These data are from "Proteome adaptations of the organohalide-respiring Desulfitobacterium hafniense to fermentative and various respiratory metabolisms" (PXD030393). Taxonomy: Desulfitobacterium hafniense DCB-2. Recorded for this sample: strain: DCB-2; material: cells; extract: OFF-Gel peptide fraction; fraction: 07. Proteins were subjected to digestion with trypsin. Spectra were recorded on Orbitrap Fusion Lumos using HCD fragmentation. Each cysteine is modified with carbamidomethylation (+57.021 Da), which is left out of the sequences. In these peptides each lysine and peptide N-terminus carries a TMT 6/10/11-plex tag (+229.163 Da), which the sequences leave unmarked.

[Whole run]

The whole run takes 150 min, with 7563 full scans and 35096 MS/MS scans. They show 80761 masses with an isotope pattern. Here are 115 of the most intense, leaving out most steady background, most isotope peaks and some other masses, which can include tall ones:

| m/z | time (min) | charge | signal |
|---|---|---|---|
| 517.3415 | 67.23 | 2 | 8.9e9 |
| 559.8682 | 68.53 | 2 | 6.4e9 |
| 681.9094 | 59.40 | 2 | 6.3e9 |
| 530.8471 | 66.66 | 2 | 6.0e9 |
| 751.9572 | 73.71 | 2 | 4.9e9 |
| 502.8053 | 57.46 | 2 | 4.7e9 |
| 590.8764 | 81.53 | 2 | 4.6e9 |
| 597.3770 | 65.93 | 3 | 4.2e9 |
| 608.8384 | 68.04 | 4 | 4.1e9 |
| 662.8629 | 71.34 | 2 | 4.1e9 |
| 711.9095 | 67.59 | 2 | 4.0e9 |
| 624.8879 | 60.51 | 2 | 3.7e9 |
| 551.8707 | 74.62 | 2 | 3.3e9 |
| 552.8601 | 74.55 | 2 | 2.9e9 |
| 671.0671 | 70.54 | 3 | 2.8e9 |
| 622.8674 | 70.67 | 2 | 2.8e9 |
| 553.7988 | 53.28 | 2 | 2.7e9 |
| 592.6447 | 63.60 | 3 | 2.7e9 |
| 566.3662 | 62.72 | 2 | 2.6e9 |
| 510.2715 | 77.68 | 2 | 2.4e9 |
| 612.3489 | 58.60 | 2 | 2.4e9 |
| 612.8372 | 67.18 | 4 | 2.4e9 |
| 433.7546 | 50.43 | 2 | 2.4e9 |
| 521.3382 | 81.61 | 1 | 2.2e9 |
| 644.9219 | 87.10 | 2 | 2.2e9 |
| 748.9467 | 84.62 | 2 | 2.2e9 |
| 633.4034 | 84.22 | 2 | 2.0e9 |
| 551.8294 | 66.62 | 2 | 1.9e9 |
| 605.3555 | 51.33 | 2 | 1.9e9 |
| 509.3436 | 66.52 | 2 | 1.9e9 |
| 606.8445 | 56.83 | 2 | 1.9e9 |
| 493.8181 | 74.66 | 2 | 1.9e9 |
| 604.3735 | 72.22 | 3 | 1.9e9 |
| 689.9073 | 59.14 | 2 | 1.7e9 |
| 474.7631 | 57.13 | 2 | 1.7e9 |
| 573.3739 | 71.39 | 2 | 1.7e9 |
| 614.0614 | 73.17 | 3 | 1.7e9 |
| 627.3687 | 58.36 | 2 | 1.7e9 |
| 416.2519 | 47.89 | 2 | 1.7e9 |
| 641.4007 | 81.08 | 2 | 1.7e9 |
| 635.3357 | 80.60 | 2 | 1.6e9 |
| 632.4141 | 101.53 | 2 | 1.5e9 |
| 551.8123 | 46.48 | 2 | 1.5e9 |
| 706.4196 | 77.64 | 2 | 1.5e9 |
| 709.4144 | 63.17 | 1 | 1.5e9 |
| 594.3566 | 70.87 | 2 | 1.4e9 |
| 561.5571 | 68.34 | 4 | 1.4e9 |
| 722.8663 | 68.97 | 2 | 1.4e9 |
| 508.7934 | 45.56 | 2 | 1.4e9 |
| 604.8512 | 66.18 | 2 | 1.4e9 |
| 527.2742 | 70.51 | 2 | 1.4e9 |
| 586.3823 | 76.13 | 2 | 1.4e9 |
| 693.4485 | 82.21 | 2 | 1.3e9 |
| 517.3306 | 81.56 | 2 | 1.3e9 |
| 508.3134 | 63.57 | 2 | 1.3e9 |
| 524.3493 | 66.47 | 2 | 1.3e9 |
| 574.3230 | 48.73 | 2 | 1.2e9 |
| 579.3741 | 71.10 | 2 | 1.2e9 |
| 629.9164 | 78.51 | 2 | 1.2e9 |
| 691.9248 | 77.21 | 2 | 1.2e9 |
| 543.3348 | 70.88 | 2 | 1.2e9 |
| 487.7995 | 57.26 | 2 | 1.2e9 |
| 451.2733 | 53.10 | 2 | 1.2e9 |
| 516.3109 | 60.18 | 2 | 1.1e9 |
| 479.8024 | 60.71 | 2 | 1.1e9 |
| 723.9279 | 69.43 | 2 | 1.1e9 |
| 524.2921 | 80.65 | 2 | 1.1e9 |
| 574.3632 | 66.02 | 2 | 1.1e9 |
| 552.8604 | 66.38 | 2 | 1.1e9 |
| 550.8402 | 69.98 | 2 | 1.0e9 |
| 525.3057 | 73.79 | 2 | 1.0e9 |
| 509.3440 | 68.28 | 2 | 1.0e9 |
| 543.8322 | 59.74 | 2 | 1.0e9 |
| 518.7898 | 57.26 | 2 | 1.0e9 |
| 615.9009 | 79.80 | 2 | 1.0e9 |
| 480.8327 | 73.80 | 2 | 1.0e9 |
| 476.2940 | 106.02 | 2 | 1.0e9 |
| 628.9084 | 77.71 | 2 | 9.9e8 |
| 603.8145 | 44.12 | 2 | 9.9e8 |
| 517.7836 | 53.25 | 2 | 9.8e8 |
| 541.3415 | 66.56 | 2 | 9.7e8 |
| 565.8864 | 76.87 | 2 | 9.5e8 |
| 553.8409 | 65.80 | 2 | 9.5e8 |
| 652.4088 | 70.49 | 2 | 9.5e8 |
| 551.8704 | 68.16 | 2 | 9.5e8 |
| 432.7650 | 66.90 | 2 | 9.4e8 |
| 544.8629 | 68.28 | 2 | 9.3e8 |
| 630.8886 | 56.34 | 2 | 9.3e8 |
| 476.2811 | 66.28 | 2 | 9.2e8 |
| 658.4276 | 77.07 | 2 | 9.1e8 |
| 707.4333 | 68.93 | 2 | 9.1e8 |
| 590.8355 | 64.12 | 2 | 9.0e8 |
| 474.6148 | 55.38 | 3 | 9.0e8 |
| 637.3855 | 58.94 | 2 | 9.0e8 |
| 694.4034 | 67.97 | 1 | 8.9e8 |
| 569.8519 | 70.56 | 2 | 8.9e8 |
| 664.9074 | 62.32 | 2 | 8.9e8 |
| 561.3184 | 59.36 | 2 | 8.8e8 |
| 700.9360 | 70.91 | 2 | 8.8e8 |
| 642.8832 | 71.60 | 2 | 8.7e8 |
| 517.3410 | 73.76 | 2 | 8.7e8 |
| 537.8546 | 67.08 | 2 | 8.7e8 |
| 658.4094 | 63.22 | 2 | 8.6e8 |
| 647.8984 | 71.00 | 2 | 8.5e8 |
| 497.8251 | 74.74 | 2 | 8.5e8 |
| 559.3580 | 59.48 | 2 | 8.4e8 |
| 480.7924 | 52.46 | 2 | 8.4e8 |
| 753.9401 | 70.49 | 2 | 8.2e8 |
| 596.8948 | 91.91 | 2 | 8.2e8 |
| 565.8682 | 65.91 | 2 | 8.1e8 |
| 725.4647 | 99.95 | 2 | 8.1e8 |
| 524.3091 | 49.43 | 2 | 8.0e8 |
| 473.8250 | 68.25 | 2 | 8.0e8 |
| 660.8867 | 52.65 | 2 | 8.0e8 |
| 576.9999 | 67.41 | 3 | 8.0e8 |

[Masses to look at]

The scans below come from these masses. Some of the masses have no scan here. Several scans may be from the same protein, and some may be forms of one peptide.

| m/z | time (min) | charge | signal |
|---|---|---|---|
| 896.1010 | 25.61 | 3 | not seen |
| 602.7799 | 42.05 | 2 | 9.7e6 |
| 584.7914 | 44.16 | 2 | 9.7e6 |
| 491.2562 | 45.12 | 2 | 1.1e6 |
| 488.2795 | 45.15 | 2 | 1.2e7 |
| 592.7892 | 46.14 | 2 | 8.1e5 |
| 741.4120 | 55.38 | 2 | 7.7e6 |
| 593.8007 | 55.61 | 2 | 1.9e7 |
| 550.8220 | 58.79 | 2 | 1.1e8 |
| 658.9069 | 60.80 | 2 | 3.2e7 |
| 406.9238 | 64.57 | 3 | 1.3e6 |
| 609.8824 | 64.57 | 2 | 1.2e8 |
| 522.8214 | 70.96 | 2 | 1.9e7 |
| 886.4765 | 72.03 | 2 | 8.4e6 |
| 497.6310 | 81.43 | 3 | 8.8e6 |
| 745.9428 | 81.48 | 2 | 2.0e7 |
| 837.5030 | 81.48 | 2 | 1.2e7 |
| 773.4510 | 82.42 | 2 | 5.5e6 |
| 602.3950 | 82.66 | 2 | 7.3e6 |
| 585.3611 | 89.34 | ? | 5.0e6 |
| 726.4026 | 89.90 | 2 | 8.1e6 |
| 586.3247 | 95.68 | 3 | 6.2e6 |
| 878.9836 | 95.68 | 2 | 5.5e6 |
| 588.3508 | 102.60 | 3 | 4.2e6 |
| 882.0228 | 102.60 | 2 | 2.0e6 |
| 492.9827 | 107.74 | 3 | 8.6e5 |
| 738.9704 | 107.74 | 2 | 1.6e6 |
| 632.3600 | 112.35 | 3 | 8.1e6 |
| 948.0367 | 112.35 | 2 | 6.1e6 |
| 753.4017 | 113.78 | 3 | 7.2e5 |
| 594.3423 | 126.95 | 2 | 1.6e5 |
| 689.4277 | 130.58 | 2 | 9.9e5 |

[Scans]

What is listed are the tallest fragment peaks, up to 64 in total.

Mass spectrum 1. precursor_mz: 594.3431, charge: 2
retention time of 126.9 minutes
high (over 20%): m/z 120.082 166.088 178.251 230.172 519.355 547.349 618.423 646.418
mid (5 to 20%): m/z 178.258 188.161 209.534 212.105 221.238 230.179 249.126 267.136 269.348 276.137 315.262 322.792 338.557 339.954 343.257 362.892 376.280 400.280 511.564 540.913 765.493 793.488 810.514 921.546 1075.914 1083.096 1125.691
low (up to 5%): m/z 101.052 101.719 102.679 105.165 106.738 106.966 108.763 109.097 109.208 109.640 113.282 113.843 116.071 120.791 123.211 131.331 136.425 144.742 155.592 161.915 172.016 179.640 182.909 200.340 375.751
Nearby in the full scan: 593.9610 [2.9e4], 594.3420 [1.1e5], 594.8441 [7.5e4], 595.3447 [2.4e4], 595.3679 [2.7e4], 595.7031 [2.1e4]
Marked peaks: {"y1+": 166.09, "y2+": 267.14, "b1+": 343.26, "b2+": 400.28, "b3+": 547.35, "b4+": 646.42, "b5+": 793.49, "b6+": 921.55, "y2-H2O+": 249.13, "a1+": 315.26, "a3+": 519.36, "a4+": 618.42, "a5+": 765.49, "internal FQ": 276.14, "imm. F": 120.08, "intact tag": 230.17}
Top candidate: IGFVFQTF, probability 99%
Protein: ABC transporter related (Dhaf_1551, B8FP76)

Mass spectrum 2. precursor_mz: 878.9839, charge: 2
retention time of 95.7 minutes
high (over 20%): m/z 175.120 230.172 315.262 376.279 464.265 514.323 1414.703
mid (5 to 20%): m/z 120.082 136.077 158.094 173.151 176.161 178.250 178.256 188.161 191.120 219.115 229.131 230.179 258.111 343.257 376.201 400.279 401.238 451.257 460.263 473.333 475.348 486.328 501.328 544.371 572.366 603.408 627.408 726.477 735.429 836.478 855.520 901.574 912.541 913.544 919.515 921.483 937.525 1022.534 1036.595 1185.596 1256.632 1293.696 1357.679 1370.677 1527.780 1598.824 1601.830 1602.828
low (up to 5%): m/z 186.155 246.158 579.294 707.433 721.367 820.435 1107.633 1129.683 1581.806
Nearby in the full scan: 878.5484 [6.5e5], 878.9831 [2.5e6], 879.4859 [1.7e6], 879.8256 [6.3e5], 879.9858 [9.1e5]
Marked peaks: {"y1+": 175.12, "y2+": 246.16, "y4+": 464.27, "y5+": 579.29, "y7+": 721.37, "y8+": 820.44, "y9+": 921.48, "y10+": 1022.53, "y11+": 1185.60, "y12+": 1256.63, "y13+": 1357.68, "y14+": 1414.70, "b1+": 343.26, "b2+": 400.28, "b3+": 501.33, "b4+": 572.37, "b5+": 735.43, "b6+": 836.48, "b7+": 937.53, "b8+": 1036.60, "b9+": 1107.63, "b11+": 1293.70, "y1-NH3+": 158.09, "y2-NH3+": 229.13, "y3-NH3+": 376.20, "b7-H2O+": 919.52, "a1+": 315.26, "a3+": 473.33, "a4+": 544.37, "a5+": 707.43, "internal AF-CO": 191.12, "internal AF": 219.12, "internal AAD": 258.11, "imm. F": 120.08, "imm. Y": 136.08, "intact tag": 230.17}
Top candidate: IGTAYTTVAADAFAR, probability 99%
Protein: Methionine--tRNA ligase (metG, B8FY31)

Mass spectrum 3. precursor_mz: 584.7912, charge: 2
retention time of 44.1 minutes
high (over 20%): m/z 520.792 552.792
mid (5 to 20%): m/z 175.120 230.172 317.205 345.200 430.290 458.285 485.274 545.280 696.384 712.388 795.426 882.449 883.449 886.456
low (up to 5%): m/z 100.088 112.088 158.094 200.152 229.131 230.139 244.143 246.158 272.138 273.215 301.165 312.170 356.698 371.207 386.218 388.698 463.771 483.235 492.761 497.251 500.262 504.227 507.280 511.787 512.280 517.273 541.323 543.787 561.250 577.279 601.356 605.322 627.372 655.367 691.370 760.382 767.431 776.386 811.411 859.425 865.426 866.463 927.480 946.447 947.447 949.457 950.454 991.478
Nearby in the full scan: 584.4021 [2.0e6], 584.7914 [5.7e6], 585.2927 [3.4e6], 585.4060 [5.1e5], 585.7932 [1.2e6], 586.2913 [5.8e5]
Marked peaks: {"y1+": 175.12, "y2+": 246.16, "b1+": 345.20, "b2+": 458.29, "b3+": 605.32, "b5+": 776.39, "y1-NH3+": 158.09, "y2-NH3+": 229.13, "y4-CH4SO+": 386.22, "y5-CH4SO+": 500.26, "y7-CH4SO+": 760.38, "b3-CH4SO+": 541.32, "b4-CH4SO+": 655.37, "b5-CH4SO+": 712.39, "b6-CH4SO+": 859.43, "a1+": 317.21, "a2+": 430.29, "precursor-CH4SO++": 552.79, "imm. R-NH3": 112.09, "intact tag": 230.17}
Top candidate: DIM[Oxidation]NGM[Oxidation]AR, probability 99%
Protein: Citrate synthase (Dhaf_0903, B8FY79)

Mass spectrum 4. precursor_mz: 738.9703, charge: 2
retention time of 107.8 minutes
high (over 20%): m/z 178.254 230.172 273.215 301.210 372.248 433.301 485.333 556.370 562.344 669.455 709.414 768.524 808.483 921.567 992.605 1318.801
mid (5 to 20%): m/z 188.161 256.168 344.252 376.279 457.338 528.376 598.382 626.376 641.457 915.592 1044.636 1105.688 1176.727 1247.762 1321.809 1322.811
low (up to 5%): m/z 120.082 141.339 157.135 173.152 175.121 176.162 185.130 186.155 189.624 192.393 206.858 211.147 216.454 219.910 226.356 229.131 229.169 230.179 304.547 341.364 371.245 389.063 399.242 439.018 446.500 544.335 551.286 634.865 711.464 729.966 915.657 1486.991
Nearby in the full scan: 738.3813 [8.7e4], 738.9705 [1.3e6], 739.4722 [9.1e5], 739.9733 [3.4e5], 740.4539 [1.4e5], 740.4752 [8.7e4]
Marked peaks: {"y1+": 376.28, "y2+": 433.30, "y3+": 562.34, "y4+": 709.41, "y5+": 808.48, "y6+": 921.57, "y7+": 992.61, "y8+": 1105.69, "y9+": 1176.73, "b1+": 301.21, "b2+": 372.25, "b3+": 485.33, "b4+": 556.37, "b5+": 669.46, "b6+": 768.52, "b7+": 915.59, "b8+": 1044.64, "y3-H2O+": 544.34, "a1+": 273.22, "a2+": 344.25, "a3+": 457.34, "a4+": 528.38, "a5+": 641.46, "precursor-H2O++": 729.97, "internal AL-CO": 157.14, "internal AL": 185.13, "internal ALA": 256.17, "imm. F": 120.08, "intact tag": 230.17}
Top candidate: AALAIVFEGK, probability 99%
Protein: Uncharacterized protein (Dhaf_2093, B8FRZ1)

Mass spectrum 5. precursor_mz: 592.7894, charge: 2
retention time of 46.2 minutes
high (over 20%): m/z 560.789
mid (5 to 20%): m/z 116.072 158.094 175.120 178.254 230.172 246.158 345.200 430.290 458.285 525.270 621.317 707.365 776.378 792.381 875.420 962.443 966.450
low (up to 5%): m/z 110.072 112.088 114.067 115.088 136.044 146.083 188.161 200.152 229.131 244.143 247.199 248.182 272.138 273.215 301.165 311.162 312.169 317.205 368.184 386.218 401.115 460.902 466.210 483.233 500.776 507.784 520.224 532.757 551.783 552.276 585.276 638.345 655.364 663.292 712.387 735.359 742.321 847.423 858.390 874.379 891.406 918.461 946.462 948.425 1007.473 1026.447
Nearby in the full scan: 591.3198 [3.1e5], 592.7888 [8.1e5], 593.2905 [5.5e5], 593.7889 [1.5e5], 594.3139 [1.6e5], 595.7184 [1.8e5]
Against scan 3, the neutral mass is about 16.00 Da heavier. The peaks in common include that scan's b1+, b2+, y1+ and y2+. Moved by the same mass: scan 3's b3+ to 621.32, b5+ to 792.38.
Marked peaks: {"y1+": 175.12, "y2+": 246.16, "b1+": 345.20, "b2+": 458.29, "b3+": 621.32, "b4+": 735.36, "b5+": 792.38, "y1-NH3+": 158.09, "y2-NH3+": 229.13, "y4-CH4SO+": 386.22, "y6-CH4SO+": 663.29, "y7-CH4SO+": 776.38, "b6-CH4SO+": 875.42, "b7-CH4SO+": 946.46, "a1+": 317.21, "a2+": 430.29, "a4+": 707.37, "precursor-CH4SO++": 560.79, "imm. R-NH3": 112.09, "intact tag": 230.17}
Top candidate: DIM[Dioxidation]NGM[Oxidation]AR, probability 90%
Protein: Citrate synthase (Dhaf_0903, B8FY79)

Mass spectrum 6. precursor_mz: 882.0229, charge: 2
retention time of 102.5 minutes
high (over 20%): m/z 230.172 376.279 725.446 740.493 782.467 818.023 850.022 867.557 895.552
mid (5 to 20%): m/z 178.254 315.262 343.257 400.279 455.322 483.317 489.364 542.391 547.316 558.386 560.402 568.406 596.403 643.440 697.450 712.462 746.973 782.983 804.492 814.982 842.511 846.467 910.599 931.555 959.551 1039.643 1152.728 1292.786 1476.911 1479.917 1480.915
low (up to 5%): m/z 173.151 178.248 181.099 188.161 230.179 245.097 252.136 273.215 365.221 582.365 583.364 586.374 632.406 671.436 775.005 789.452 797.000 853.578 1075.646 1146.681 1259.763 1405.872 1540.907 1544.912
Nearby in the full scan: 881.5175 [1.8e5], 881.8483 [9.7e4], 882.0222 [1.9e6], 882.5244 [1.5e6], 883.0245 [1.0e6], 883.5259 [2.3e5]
Marked peaks: {"y1+": 376.28, "y2+": 489.36, "y3+": 560.40, "y5+": 804.49, "b1+": 343.26, "b2+": 400.28, "b3+": 547.32, "b5+": 789.45, "b6+": 846.47, "b7+": 959.55, "y3-H2O+": 542.39, "y4-CH4SO+": 643.44, "y5-CH4SO+": 740.49, "y6-CH4SO+": 853.58, "y7-CH4SO+": 910.60, "y8-CH4SO+": 1039.64, "y9-CH4SO+": 1152.73, "b3-CH4SO+": 483.32, "b4-CH4SO+": 596.40, "b5-CH4SO+": 725.45, "b6-CH4SO+": 782.47, "b7-CH4SO+": 895.55, "a1+": 315.26, "a7+": 931.56, "precursor-CH4SO++": 850.02, "intact tag": 230.17}
Top candidate: LGM[Oxidation]LEGIPM[Oxidation]ALK, probability 99%
Protein: Glutamyl-tRNA(Gln) amidotransferase subunit A (gatA, B8FP46)

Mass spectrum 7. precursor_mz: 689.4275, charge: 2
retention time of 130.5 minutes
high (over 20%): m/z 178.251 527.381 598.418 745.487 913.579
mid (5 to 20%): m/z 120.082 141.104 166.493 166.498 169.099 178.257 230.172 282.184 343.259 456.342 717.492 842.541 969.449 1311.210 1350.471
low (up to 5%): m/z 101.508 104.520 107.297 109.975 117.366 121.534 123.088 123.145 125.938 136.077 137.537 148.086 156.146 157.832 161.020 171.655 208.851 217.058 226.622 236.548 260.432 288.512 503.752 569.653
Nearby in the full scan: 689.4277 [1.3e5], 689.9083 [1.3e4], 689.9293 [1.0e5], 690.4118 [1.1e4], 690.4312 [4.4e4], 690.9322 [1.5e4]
Marked peaks: {"b1+": 343.26, "b2+": 456.34, "b3+": 527.38, "b4+": 598.42, "b5+": 745.49, "b6+": 842.54, "b7+": 913.58, "a5+": 717.49, "internal PA-CO": 141.10, "internal PA": 169.10, "internal PAL": 282.18, "imm. F": 120.08, "imm. Y": 136.08, "intact tag": 230.17}
Top candidate: LIAAFPALAVY, probability 99%
Protein: Citrate synthase (Dhaf_0903, B8FY79)

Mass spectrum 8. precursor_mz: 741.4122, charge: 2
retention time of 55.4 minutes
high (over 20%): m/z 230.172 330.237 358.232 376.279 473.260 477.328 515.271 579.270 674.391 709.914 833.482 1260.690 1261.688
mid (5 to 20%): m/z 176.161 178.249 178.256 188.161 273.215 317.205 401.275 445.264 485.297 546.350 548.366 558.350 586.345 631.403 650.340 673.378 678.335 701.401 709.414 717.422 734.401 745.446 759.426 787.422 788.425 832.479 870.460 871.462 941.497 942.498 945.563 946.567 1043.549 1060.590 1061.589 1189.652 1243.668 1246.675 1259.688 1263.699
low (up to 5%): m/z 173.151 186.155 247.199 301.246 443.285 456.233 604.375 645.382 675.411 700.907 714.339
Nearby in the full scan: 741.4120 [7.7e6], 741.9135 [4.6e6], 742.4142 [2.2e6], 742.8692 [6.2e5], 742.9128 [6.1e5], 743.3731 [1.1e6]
Marked peaks: {"y1+": 376.28, "y2+": 477.33, "y3+": 548.37, "b1+": 358.23, "b2+": 473.26, "b3+": 586.35, "b4+": 673.38, "b5+": 787.42, "y4-CH4SO+": 631.40, "y5-CH4SO+": 745.45, "y6-CH4SO+": 832.48, "y7-CH4SO+": 945.56, "y8-CH4SO+": 1060.59, "b2-NH3+": 456.23, "b6-CH4SO+": 870.46, "b7-CH4SO+": 941.50, "a1+": 330.24, "a2+": 445.26, "a3+": 558.35, "a4+": 645.38, "a5+": 759.43, "precursor-CH4SO++": 709.41, "intact tag": 230.17, "b5+ isotope": 788.43}
Top candidate: QDISNM[Oxidation]ATK, probability 99%
Protein: Uncharacterized protein (Dhaf_4448, B8FVQ1)

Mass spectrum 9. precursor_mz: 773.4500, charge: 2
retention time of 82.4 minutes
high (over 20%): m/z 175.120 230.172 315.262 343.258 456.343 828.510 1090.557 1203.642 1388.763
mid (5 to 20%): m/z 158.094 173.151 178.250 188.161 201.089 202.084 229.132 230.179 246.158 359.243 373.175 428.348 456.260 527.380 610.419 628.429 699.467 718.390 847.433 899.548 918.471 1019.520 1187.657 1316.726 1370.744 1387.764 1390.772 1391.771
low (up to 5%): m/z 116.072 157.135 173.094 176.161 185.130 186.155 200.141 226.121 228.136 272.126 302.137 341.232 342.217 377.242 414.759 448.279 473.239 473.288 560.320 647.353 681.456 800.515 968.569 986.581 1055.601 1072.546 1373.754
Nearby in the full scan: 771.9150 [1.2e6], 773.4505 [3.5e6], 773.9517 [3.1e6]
Marked peaks: {"y1+": 175.12, "y2+": 246.16, "y3+": 359.24, "y4+": 473.29, "y5+": 560.32, "y6+": 647.35, "y7+": 718.39, "y8+": 847.43, "y9+": 918.47, "y10+": 1019.52, "y11+": 1090.56, "y12+": 1203.64, "b1+": 343.26, "b2+": 456.34, "b3+": 527.38, "b4+": 628.43, "b5+": 699.47, "b6+": 828.51, "b7+": 899.55, "b8+": 986.58, "b10+": 1187.66, "y1-NH3+": 158.09, "y2-NH3+": 229.13, "y3-H2O+": 341.23, "y3-NH3+": 342.22, "y4-NH3+": 456.26, "y11-H2O+": 1072.55, "b4-H2O+": 610.42, "b5-H2O+": 681.46, "b8-H2O+": 968.57, "b9-H2O+": 1055.60, "a1+": 315.26, "a2+": 428.35, "a6+": 800.52, "internal IA-CO": 157.14, "internal AT": 173.09, "internal IA": 185.13, "internal NL-CO": 200.14, "internal AE": 201.09, "internal SN": 202.08, "internal NL": 228.14, "internal AEA": 272.13, "internal TAE": 302.14, "internal ATAE": 373.18, "intact tag": 230.17}
Top candidate: LIATAEASSNLAR, probability 99%
Protein: Glutamyl-tRNA(Gln) amidotransferase subunit A (gatA, B8FP46)

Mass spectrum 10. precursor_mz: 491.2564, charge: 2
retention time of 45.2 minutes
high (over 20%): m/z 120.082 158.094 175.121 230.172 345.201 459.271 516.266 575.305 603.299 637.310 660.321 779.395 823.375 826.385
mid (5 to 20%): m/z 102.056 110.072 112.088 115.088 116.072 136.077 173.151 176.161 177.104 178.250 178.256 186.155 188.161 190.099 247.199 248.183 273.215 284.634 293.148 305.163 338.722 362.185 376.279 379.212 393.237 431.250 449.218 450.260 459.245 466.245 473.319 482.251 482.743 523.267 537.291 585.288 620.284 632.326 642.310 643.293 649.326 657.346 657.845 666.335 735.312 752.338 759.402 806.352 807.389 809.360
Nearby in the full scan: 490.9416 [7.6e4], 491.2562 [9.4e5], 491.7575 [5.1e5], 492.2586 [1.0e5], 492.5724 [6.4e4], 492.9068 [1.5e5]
Marked peaks: {"y1+": 175.12, "y3+": 379.21, "y4+": 466.25, "y5+": 523.27, "y6+": 637.31, "b1+": 345.20, "b2+": 459.25, "b3+": 516.27, "b4+": 603.30, "b5+": 660.32, "b6+": 807.39, "y1-NH3+": 158.09, "y2-NH3+": 305.16, "y3-NH3+": 362.19, "y4-NH3+": 449.22, "y6-NH3+": 620.28, "b4-H2O+": 585.29, "b5-H2O+": 642.31, "b5-NH3+": 643.29, "a2+": 431.25, "a4+": 575.31, "a5+": 632.33, "a6+": 779.40, "precursor-H2O++": 482.25, "precursor-NH3++": 482.74, "imm. R-NH3": 112.09, "imm. F": 120.08, "intact tag": 230.17}
Top candidate: DNGSGFR, probability 99%
Protein: Putative anti-sigma regulatory factor, serine/threonine protein kinase (Dhaf_4432, B8FVN5)

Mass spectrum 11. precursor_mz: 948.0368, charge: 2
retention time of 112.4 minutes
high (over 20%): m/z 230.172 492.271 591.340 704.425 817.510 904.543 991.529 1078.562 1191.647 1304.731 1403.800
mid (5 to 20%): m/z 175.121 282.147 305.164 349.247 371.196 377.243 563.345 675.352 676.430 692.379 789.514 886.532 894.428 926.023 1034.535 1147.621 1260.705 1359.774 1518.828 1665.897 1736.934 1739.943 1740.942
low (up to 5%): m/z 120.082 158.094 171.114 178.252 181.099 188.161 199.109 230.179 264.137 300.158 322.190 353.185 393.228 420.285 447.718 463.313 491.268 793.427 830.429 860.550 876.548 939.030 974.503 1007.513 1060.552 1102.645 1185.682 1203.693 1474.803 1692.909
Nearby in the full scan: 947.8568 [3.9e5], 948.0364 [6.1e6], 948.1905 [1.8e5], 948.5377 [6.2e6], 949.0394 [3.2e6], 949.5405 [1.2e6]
Marked peaks: {"y1+": 175.12, "y2+": 322.19, "y3+": 393.23, "y6+": 692.38, "y7+": 793.43, "y9+": 991.53, "y10+": 1078.56, "y11+": 1191.65, "y12+": 1304.73, "y13+": 1403.80, "y14+": 1518.83, "b1+": 377.24, "b2+": 492.27, "b3+": 591.34, "b4+": 704.43, "b5+": 817.51, "b6+": 904.54, "b8+": 1102.65, "b9+": 1203.69, "y1-NH3+": 158.09, "y2-NH3+": 305.16, "y6-NH3+": 675.35, "y9-NH3+": 974.50, "y10-H2O+": 1060.55, "b6-H2O+": 886.53, "b9-H2O+": 1185.68, "a1+": 349.25, "a3+": 563.35, "a4+": 676.43, "a5+": 789.51, "a6+": 876.55, "precursor-H2O++": 939.03, "internal PT-CO": 171.11, "internal PT-H2O": 181.10, "internal PT": 199.11, "internal PTT-H2O": 282.15, "internal PTT": 300.16, "internal PTTA": 371.20, "imm. F": 120.08, "intact tag": 230.17}
Top candidate: FDVLLSPTTPTTAFR, probability 99%
Protein: Glutamyl-tRNA(Gln) amidotransferase subunit A (gatA, B8FP46)

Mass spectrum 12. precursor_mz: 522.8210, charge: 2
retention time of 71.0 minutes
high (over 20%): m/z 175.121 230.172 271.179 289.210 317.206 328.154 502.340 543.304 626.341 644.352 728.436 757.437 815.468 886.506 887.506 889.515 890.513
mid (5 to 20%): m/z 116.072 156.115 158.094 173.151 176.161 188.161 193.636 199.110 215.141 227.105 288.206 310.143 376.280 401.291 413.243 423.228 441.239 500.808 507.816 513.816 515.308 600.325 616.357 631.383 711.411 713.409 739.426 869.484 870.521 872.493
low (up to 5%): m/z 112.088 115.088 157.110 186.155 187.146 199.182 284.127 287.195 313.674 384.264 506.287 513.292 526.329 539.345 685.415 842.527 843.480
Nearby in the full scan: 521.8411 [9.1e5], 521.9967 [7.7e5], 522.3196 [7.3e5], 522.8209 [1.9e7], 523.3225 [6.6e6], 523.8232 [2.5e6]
Marked peaks: {"y1+": 175.12, "y2+": 288.21, "y3+": 401.29, "y4+": 502.34, "y5+": 631.38, "y6+": 728.44, "b1+": 317.21, "b3+": 543.30, "b4+": 644.35, "b5+": 757.44, "b6+": 870.52, "y1-H2O+": 157.11, "y1-NH3+": 158.09, "y2-NH3+": 271.18, "y3-NH3+": 384.26, "y6-NH3+": 711.41, "b4-H2O+": 626.34, "b5-H2O+": 739.43, "a1+": 289.21, "a3+": 515.31, "a4+": 616.36, "a6+": 842.53, "precursor-H2O++": 513.82, "internal TL-CO": 187.15, "internal PE-CO": 199.11, "internal TL": 215.14, "internal PE": 227.11, "internal PET-H2O": 310.14, "internal PET": 328.15, "internal PETL": 441.24, "imm. R-NH3": 112.09, "intact tag": 230.17}
Top candidate: SPETLLR, probability 99%
Protein: Radical SAM domain protein (Dhaf_4341, B8FUS6)

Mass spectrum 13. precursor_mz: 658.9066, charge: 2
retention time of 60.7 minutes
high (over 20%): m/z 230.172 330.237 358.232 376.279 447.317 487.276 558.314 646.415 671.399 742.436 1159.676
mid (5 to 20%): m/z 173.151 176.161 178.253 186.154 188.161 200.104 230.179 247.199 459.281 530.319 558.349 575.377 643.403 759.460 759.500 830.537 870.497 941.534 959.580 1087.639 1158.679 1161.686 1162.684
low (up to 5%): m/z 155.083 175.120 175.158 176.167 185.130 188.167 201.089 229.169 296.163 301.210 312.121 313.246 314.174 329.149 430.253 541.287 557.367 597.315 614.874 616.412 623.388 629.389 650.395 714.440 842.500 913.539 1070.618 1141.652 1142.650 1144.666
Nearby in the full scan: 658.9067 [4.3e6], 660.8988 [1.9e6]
Marked peaks: {"y1+": 376.28, "y2+": 447.32, "y3+": 575.38, "y4+": 646.42, "y5+": 759.50, "y6+": 830.54, "y7+": 959.58, "b1+": 358.23, "b2+": 487.28, "b3+": 558.31, "b4+": 671.40, "b5+": 742.44, "b6+": 870.50, "b7+": 941.53, "y3-H2O+": 557.37, "y3-NH3+": 558.35, "y4-NH3+": 629.39, "b3-NH3+": 541.29, "a1+": 330.24, "a2+": 459.28, "a3+": 530.32, "a4+": 643.40, "a5+": 714.44, "a6+": 842.50, "a7+": 913.54, "precursor-NH3++": 650.40, "internal AL": 185.13, "internal AQ": 200.10, "internal EA": 201.09, "internal EAL-H2O": 296.16, "internal EAL": 314.17, "intact tag": 230.17}
Top candidate: QEALAQAK, probability 99%
Protein: Glutamyl-tRNA(Gln) amidotransferase subunit A (gatA, B8FP46)

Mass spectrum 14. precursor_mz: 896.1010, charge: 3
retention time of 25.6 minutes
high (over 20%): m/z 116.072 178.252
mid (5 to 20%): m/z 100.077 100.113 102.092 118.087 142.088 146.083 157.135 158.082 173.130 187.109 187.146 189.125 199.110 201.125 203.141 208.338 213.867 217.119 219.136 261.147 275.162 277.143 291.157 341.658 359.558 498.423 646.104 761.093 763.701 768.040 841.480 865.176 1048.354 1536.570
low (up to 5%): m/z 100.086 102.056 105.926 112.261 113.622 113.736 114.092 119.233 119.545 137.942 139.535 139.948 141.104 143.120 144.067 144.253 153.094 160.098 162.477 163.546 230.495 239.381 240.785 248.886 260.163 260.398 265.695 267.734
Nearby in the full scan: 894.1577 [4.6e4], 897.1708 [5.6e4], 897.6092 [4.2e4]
Marked peaks: no ion series assigned
Top candidate: unknown

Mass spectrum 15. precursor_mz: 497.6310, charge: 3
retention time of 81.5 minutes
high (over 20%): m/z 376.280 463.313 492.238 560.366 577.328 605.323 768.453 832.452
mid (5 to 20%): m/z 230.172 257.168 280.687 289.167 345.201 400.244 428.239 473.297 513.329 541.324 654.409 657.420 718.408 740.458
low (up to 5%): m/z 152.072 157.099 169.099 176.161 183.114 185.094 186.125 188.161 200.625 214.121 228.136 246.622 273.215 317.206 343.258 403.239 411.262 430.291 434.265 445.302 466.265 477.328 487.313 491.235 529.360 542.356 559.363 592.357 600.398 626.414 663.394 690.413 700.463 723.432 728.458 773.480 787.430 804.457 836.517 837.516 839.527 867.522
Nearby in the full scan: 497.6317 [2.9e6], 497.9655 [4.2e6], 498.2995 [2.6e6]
Marked peaks: {"y1+": 376.28, "y2+": 463.31, "y3+": 560.37, "y3++": 280.69, "y5+": 773.48, "b1+": 345.20, "b2+": 492.24, "b3+": 605.32, "b4+": 718.41, "b5+": 832.45, "y2-H2O+": 445.30, "y3-H2O+": 542.36, "b2-CH4SO+": 428.24, "b3-CH4SO+": 541.32, "b4-CH4SO+": 654.41, "b5-CH4SO+": 768.45, "b6-CH4SO+": 867.52, "a1+": 317.21, "a3+": 577.33, "a4+": 690.41, "a5+": 804.46, "internal PS-CO": 157.10, "internal PS": 185.09, "internal NV-CO": 186.13, "internal NV": 214.12, "internal LN": 228.14, "intact tag": 230.17}
Top candidate: DM[Oxidation]ILNVPSK, probability 99%
Protein: Citrate synthase (Dhaf_0903, B8FY79)
Apparently also in the isolation window: ISVAGAVADTK, 3+, precursor 497.31. Ions: b2+ 430.29, y2+ 477.33, b3+ 529.36, y3+ 592.36, b4+ 600.40, b5+ 657.42, y4+ 663.39, b6+ 728.46

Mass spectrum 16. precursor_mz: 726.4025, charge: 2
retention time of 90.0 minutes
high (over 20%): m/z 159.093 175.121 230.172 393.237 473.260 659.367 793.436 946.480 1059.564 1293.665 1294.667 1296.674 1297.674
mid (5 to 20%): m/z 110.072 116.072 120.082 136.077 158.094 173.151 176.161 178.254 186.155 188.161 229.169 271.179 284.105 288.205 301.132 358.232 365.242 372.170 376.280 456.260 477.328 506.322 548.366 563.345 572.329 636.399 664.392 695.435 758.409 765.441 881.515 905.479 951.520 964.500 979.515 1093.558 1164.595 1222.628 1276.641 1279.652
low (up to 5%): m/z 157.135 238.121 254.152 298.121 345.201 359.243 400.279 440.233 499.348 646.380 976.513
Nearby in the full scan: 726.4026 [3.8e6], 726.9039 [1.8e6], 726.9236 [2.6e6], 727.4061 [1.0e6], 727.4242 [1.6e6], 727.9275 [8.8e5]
Marked peaks: {"y1+": 175.12, "y2+": 288.21, "y3+": 359.24, "y5+": 659.37, "y8+": 946.48, "y9+": 1059.56, "b1+": 393.24, "b2+": 506.32, "b3+": 563.35, "b4+": 664.39, "b5+": 793.44, "b6+": 979.52, "b7+": 1093.56, "b8+": 1164.60, "y1-NH3+": 158.09, "y2-NH3+": 271.18, "y4-NH3+": 456.26, "b4-H2O+": 646.38, "a1+": 365.24, "a4+": 636.40, "a5+": 765.44, "a6+": 951.52, "internal WN": 301.13, "internal WNA": 372.17, "imm. Y": 136.08, "imm. W": 159.09, "intact tag": 230.17}
Top candidate: YLGTEWNAIR, probability 99%
Protein: Radical SAM domain protein (Dhaf_4341, B8FUS6)
Apparently also in the isolation window: QDVWFATK, 2+, precursor 726.92. Ions: y1+ 376.28, b2+ 473.26, y2+ 477.33, y3+ 548.37, b3+ 572.33, y4+ 695.44, b4+ 758.41, y5+ 881.52, b5+ 905.48, b6+ 976.51

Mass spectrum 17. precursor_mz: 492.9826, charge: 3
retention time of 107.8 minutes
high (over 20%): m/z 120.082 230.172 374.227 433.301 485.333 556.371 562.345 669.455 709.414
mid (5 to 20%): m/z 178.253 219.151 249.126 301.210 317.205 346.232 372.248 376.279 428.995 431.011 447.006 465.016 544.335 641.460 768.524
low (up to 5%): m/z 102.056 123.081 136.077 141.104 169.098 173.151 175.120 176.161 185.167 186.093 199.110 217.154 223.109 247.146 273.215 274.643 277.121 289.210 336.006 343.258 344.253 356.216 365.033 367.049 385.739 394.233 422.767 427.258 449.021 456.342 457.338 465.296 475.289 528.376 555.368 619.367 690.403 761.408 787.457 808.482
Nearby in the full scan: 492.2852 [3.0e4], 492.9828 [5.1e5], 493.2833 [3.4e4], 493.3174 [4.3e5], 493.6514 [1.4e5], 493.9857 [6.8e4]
The same neutral mass as scan 4, at another charge and at about the same time. The peaks in common include that scan's b4+, b5+, b6+, y1+, y2+, y3+, y4+ and y5+.
Marked peaks: {"y1+": 376.28, "y2+": 433.30, "y2++": 217.15, "y3+": 562.35, "y4+": 709.41, "y5+": 808.48, "b1+": 301.21, "b2+": 372.25, "b3+": 485.33, "b4+": 556.37, "b5+": 669.46, "b6+": 768.52, "y3-H2O+": 544.34, "a1+": 273.22, "a2+": 344.25, "a3+": 457.34, "a4+": 528.38, "a5+": 641.46, "internal VF-CO": 219.15, "internal VF": 247.15, "internal FE-CO": 249.13, "internal FE": 277.12, "imm. E": 102.06, "imm. F": 120.08, "intact tag": 230.17}
Top candidate: AALAIVFEGK, probability 99%
Protein: Uncharacterized protein (Dhaf_2093, B8FRZ1)

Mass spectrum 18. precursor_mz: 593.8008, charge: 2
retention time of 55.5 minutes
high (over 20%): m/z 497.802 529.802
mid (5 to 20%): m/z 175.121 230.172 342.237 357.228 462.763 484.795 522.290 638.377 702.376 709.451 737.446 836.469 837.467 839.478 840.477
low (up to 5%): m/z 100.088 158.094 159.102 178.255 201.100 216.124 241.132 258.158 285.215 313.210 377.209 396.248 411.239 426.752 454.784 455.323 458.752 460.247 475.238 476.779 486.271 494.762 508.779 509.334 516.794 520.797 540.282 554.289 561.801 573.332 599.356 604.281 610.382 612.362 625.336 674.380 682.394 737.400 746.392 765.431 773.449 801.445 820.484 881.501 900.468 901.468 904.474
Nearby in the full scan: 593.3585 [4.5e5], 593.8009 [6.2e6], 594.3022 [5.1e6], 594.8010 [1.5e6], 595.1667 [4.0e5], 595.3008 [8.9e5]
Marked peaks: no ion series assigned
Top candidate: no reliable match

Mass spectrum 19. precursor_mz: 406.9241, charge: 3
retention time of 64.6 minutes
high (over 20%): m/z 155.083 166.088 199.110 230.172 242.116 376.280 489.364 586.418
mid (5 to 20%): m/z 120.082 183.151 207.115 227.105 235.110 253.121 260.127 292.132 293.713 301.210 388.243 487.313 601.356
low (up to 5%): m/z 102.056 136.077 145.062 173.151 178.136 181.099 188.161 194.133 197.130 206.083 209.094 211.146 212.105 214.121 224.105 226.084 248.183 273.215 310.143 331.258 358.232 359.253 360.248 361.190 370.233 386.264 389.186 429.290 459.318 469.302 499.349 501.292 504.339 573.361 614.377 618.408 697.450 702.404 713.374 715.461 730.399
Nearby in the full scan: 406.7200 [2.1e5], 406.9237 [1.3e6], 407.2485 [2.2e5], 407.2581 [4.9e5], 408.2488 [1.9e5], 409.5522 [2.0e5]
Marked peaks: {"y1+": 376.28, "y2+": 489.36, "y3+": 618.41, "b1+": 301.21, "b2+": 388.24, "b3+": 487.31, "b4+": 601.36, "b5+": 730.40, "y1-NH3+": 359.25, "b2-H2O+": 370.23, "b3-H2O+": 469.30, "b5-NH3+": 713.37, "a1+": 273.22, "a2+": 360.25, "a3+": 459.32, "a4+": 573.36, "a5+": 702.40, "imm. E": 102.06, "intact tag": 230.17}
Top candidate: ASVNEIK, probability 99%
Protein: Methionine--tRNA ligase (metG, B8FY31)

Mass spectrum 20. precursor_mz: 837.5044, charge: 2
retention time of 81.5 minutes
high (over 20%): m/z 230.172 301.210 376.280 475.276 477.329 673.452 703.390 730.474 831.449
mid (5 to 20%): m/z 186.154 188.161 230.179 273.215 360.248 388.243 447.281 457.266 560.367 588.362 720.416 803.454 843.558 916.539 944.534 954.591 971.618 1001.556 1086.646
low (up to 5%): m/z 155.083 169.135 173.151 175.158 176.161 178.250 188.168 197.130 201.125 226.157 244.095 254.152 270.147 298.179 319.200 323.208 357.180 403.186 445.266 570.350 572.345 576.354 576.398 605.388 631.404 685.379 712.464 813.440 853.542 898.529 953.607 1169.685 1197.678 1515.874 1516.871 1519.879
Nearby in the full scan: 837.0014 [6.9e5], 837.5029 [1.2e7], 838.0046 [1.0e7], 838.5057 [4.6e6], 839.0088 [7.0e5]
Marked peaks: {"y1+": 376.28, "y2+": 477.33, "y3+": 576.40, "y4+": 673.45, "y5+": 730.47, "y6+": 843.56, "y7+": 971.62, "y8+": 1086.65, "b1+": 301.21, "b2+": 388.24, "b3+": 475.28, "b4+": 588.36, "b5+": 703.39, "b6+": 831.45, "b7+": 944.53, "b8+": 1001.56, "b10+": 1197.68, "y5-H2O+": 712.46, "y7-H2O+": 953.61, "y7-NH3+": 954.59, "b3-H2O+": 457.27, "b4-H2O+": 570.35, "b5-H2O+": 685.38, "b6-H2O+": 813.44, "a1+": 273.22, "a2+": 360.25, "a3+": 447.28, "a4+": 560.37, "a6+": 803.45, "a7+": 916.54, "a10+": 1169.69, "internal GP": 155.08, "internal PV-CO": 169.14, "internal PV": 197.13, "internal SL": 201.13, "internal DQ": 244.10, "internal GPV": 254.15, "internal PVT": 298.18, "internal LDQ": 357.18, "internal SSLD": 403.19, "intact tag": 230.17}
Top candidate: ASSLDQIGPVTK, probability 99%
Protein: Glutamyl-tRNA(Gln) amidotransferase subunit A (gatA, B8FP46)

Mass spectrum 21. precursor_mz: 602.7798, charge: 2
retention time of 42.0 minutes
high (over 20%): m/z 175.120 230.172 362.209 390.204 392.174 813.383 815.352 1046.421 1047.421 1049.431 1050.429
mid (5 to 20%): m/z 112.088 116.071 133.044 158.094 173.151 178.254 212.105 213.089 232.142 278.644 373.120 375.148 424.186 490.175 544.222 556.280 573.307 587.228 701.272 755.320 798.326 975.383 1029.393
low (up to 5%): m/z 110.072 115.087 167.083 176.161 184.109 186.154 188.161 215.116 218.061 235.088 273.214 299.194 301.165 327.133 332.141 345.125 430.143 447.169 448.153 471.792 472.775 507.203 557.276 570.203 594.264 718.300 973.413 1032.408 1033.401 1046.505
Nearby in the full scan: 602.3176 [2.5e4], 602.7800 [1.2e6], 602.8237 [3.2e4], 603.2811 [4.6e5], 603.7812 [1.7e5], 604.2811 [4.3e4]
Marked peaks: {"y1+": 175.12, "y2+": 232.14, "y3+": 392.17, "y4+": 507.20, "y6+": 718.30, "y7+": 815.35, "b1+": 390.20, "b5+": 813.38, "b6+": 973.41, "y1-NH3+": 158.09, "y2-NH3+": 215.12, "y3-NH3+": 375.15, "y4-NH3+": 490.18, "y5-NH3+": 587.23, "y6-NH3+": 701.27, "y7-NH3+": 798.33, "a1+": 362.21, "a3+": 573.31, "precursor-NH3++": 594.26, "internal PN-CO": 184.11, "internal PN": 212.11, "internal PD": 213.09, "internal CG": 218.06, "internal NPD": 327.13, "internal PDC": 373.12, "internal PNPD": 424.19, "internal PDCG": 430.14, "imm. R-NH3": 112.09, "imm. C(cam)": 133.04, "intact tag": 230.17}
Top candidate: CPNPDCGR, probability 99%
Protein: Methionine--tRNA ligase (metG, B8FY31)

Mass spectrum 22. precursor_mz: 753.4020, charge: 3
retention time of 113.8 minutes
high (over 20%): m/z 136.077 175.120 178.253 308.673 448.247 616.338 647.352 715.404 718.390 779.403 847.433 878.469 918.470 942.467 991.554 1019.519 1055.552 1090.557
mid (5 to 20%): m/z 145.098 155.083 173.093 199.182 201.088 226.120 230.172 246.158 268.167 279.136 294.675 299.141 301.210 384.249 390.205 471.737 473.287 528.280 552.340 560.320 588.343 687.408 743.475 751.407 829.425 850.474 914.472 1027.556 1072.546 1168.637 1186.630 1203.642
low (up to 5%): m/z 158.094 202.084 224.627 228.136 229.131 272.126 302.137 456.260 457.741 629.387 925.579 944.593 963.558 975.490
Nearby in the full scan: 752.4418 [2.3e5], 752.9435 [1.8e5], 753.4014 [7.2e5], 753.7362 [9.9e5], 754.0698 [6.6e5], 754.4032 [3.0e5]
Compared with scan 9, this peptide measures about 712.30 Da heavier. The peaks in common include that scan's y5+, y6+, y7+, y8+, y9+, y10+, y11+ and y12+. Shifted by that mass: scan 9's b1+ to 1055.55 (b7+ here), b2+ to 1168.64 (b8+ here).
Marked peaks: {"y1+": 175.12, "y2+": 246.16, "y4+": 473.29, "y5+": 560.32, "y6+": 647.35, "y7+": 718.39, "y8+": 847.43, "y9+": 918.47, "y10+": 1019.52, "y11+": 1090.56, "y12+": 1203.64, "b1+": 301.21, "b2+": 448.25, "b4+": 616.34, "b5+": 779.40, "b6+": 942.47, "b7+": 1055.55, "b8+": 1168.64, "y1-NH3+": 158.09, "y2-NH3+": 229.13, "y4-NH3+": 456.26, "y8-H2O+": 829.43, "y11-H2O+": 1072.55, "b2-CH4SO+": 384.25, "b4-CH4SO+": 552.34, "b5-CH4SO+": 715.40, "b6-CH4SO+": 878.47, "b7-CH4SO+": 991.55, "a4+": 588.34, "a5+": 751.41, "a6+": 914.47, "a7+": 1027.56, "internal AT-CO": 145.10, "internal AT-H2O": 155.08, "internal AT": 173.09, "internal AE": 201.09, "internal SN": 202.08, "internal NL": 228.14, "internal AEA": 272.13, "internal TAE": 302.14, "imm. Y": 136.08, "intact tag": 230.17}
Top candidate: AM[Oxidation]PAYYLIATAEASSNLAR, probability 99%
Protein: Glutamyl-tRNA(Gln) amidotransferase subunit A (gatA, B8FP46)

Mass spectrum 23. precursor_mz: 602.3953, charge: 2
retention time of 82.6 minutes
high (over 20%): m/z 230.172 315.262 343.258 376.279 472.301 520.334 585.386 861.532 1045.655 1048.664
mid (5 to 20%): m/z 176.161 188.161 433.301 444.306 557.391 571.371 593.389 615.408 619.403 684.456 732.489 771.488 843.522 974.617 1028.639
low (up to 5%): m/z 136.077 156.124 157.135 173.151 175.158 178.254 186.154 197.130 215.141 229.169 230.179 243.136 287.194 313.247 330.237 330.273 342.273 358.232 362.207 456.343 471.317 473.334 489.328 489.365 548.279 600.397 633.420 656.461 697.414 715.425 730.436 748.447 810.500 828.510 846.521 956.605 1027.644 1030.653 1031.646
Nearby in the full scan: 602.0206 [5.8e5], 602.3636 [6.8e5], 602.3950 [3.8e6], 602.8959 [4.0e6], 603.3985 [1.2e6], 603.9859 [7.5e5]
Marked peaks: {"y1+": 376.28, "y2+": 433.30, "y3+": 520.33, "y4+": 619.40, "y5+": 732.49, "y6+": 861.53, "b1+": 343.26, "b2+": 472.30, "b3+": 585.39, "b4+": 684.46, "b5+": 771.49, "b6+": 828.51, "y5-NH3++": 358.23, "y6-H2O+": 843.52, "b6-H2O+": 810.50, "a1+": 315.26, "a2+": 444.31, "a3+": 557.39, "a4+": 656.46, "precursor-H2O++": 593.39, "internal EL-CO": 215.14, "internal EL": 243.14, "intact tag": 230.17}
Top candidate: IELVSGK, probability 99%
Protein: DUF362 domain-containing protein (Dhaf_0920, B8FY96)

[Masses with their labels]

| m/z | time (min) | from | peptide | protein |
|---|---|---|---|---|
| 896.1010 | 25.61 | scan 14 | no label | - |
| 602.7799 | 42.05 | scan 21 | CPNPDCGR | metG |
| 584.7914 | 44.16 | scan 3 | DIM[Oxidation]NGM[Oxidation]AR | Citrate synthase (B8FY79) |
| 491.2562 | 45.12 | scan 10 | DNGSGFR | Putative anti-sigma regulatory factor, serine/threonine protein kinase (B8FVN5) |
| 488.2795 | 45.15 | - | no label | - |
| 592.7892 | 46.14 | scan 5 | DIM[Dioxidation]NGM[Oxidation]AR | Citrate synthase (B8FY79) |
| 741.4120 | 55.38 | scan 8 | QDISNM[Oxidation]ATK | Uncharacterized protein (B8FVQ1) |
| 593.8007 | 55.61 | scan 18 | no label | - |
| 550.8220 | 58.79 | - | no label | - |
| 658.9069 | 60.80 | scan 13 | QEALAQAK | gatA |
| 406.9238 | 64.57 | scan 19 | ASVNEIK | metG |
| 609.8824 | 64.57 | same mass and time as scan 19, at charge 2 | ASVNEIK | metG |
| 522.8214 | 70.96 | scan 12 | SPETLLR | Radical SAM domain protein (B8FUS6) |
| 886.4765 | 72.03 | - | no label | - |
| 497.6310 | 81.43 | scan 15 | DM[Oxidation]ILNVPSK | Citrate synthase (B8FY79) |
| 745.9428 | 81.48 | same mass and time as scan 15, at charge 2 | DM[Oxidation]ILNVPSK | Citrate synthase (B8FY79) |
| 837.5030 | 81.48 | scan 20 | ASSLDQIGPVTK | gatA |
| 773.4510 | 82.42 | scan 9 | LIATAEASSNLAR | gatA |
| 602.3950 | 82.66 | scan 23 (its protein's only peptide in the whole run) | IELVSGK | DUF362 domain-containing protein (B8FY96) (rests on one peptide) |
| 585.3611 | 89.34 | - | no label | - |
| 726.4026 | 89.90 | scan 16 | YLGTEWNAIR | Radical SAM domain protein (B8FUS6) |
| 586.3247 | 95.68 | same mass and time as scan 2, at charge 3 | IGTAYTTVAADAFAR | metG |
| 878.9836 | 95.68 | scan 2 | IGTAYTTVAADAFAR | metG |
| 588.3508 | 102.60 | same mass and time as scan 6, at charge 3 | LGM[Oxidation]LEGIPM[Oxidation]ALK | gatA |
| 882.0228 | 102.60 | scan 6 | LGM[Oxidation]LEGIPM[Oxidation]ALK | gatA |
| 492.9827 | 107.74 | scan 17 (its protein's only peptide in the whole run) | AALAIVFEGK | Uncharacterized protein (B8FRZ1) (rests on one peptide) |
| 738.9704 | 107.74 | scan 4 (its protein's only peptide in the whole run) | AALAIVFEGK | Uncharacterized protein (B8FRZ1) (rests on one peptide) |
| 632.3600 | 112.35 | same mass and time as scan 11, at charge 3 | FDVLLSPTTPTTAFR | gatA |
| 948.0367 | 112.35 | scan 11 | FDVLLSPTTPTTAFR | gatA |
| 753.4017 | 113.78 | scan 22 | AM[Oxidation]PAYYLIATAEASSNLAR | gatA |
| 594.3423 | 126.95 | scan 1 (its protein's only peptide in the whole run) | IGFVFQTF | ABC transporter related (B8FP76) (rests on one peptide) |
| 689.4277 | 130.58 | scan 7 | LIAAFPALAVY | Citrate synthase (B8FY79) |

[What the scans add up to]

- Scans 2, 19 and 21: 3 peptides of Methionine--tRNA ligase (metG, B8FY31). These scans cover residues 18-32, 142-149 and 518-524 of its 647 residues.
- Scans 3, 5, 7 and 15: 3 peptides of Citrate synthase (Dhaf_0903, B8FY79). These scans cover residues 136-152 and 179-189 of its 455 residues.
- Scans 6, 9, 11, 13, 20 and 22: 6 peptides of Glutamyl-tRNA(Gln) amidotransferase subunit A (gatA, B8FP46). These scans cover residues 49-56, 68-79, 207-218, 305-323 and 396-410 of its 491 residues.
- Scans 12 and 16: 2 peptides of Radical SAM domain protein (Dhaf_4341, B8FUS6). These scans cover residues 26-35 and 294-300 of its 618 residues.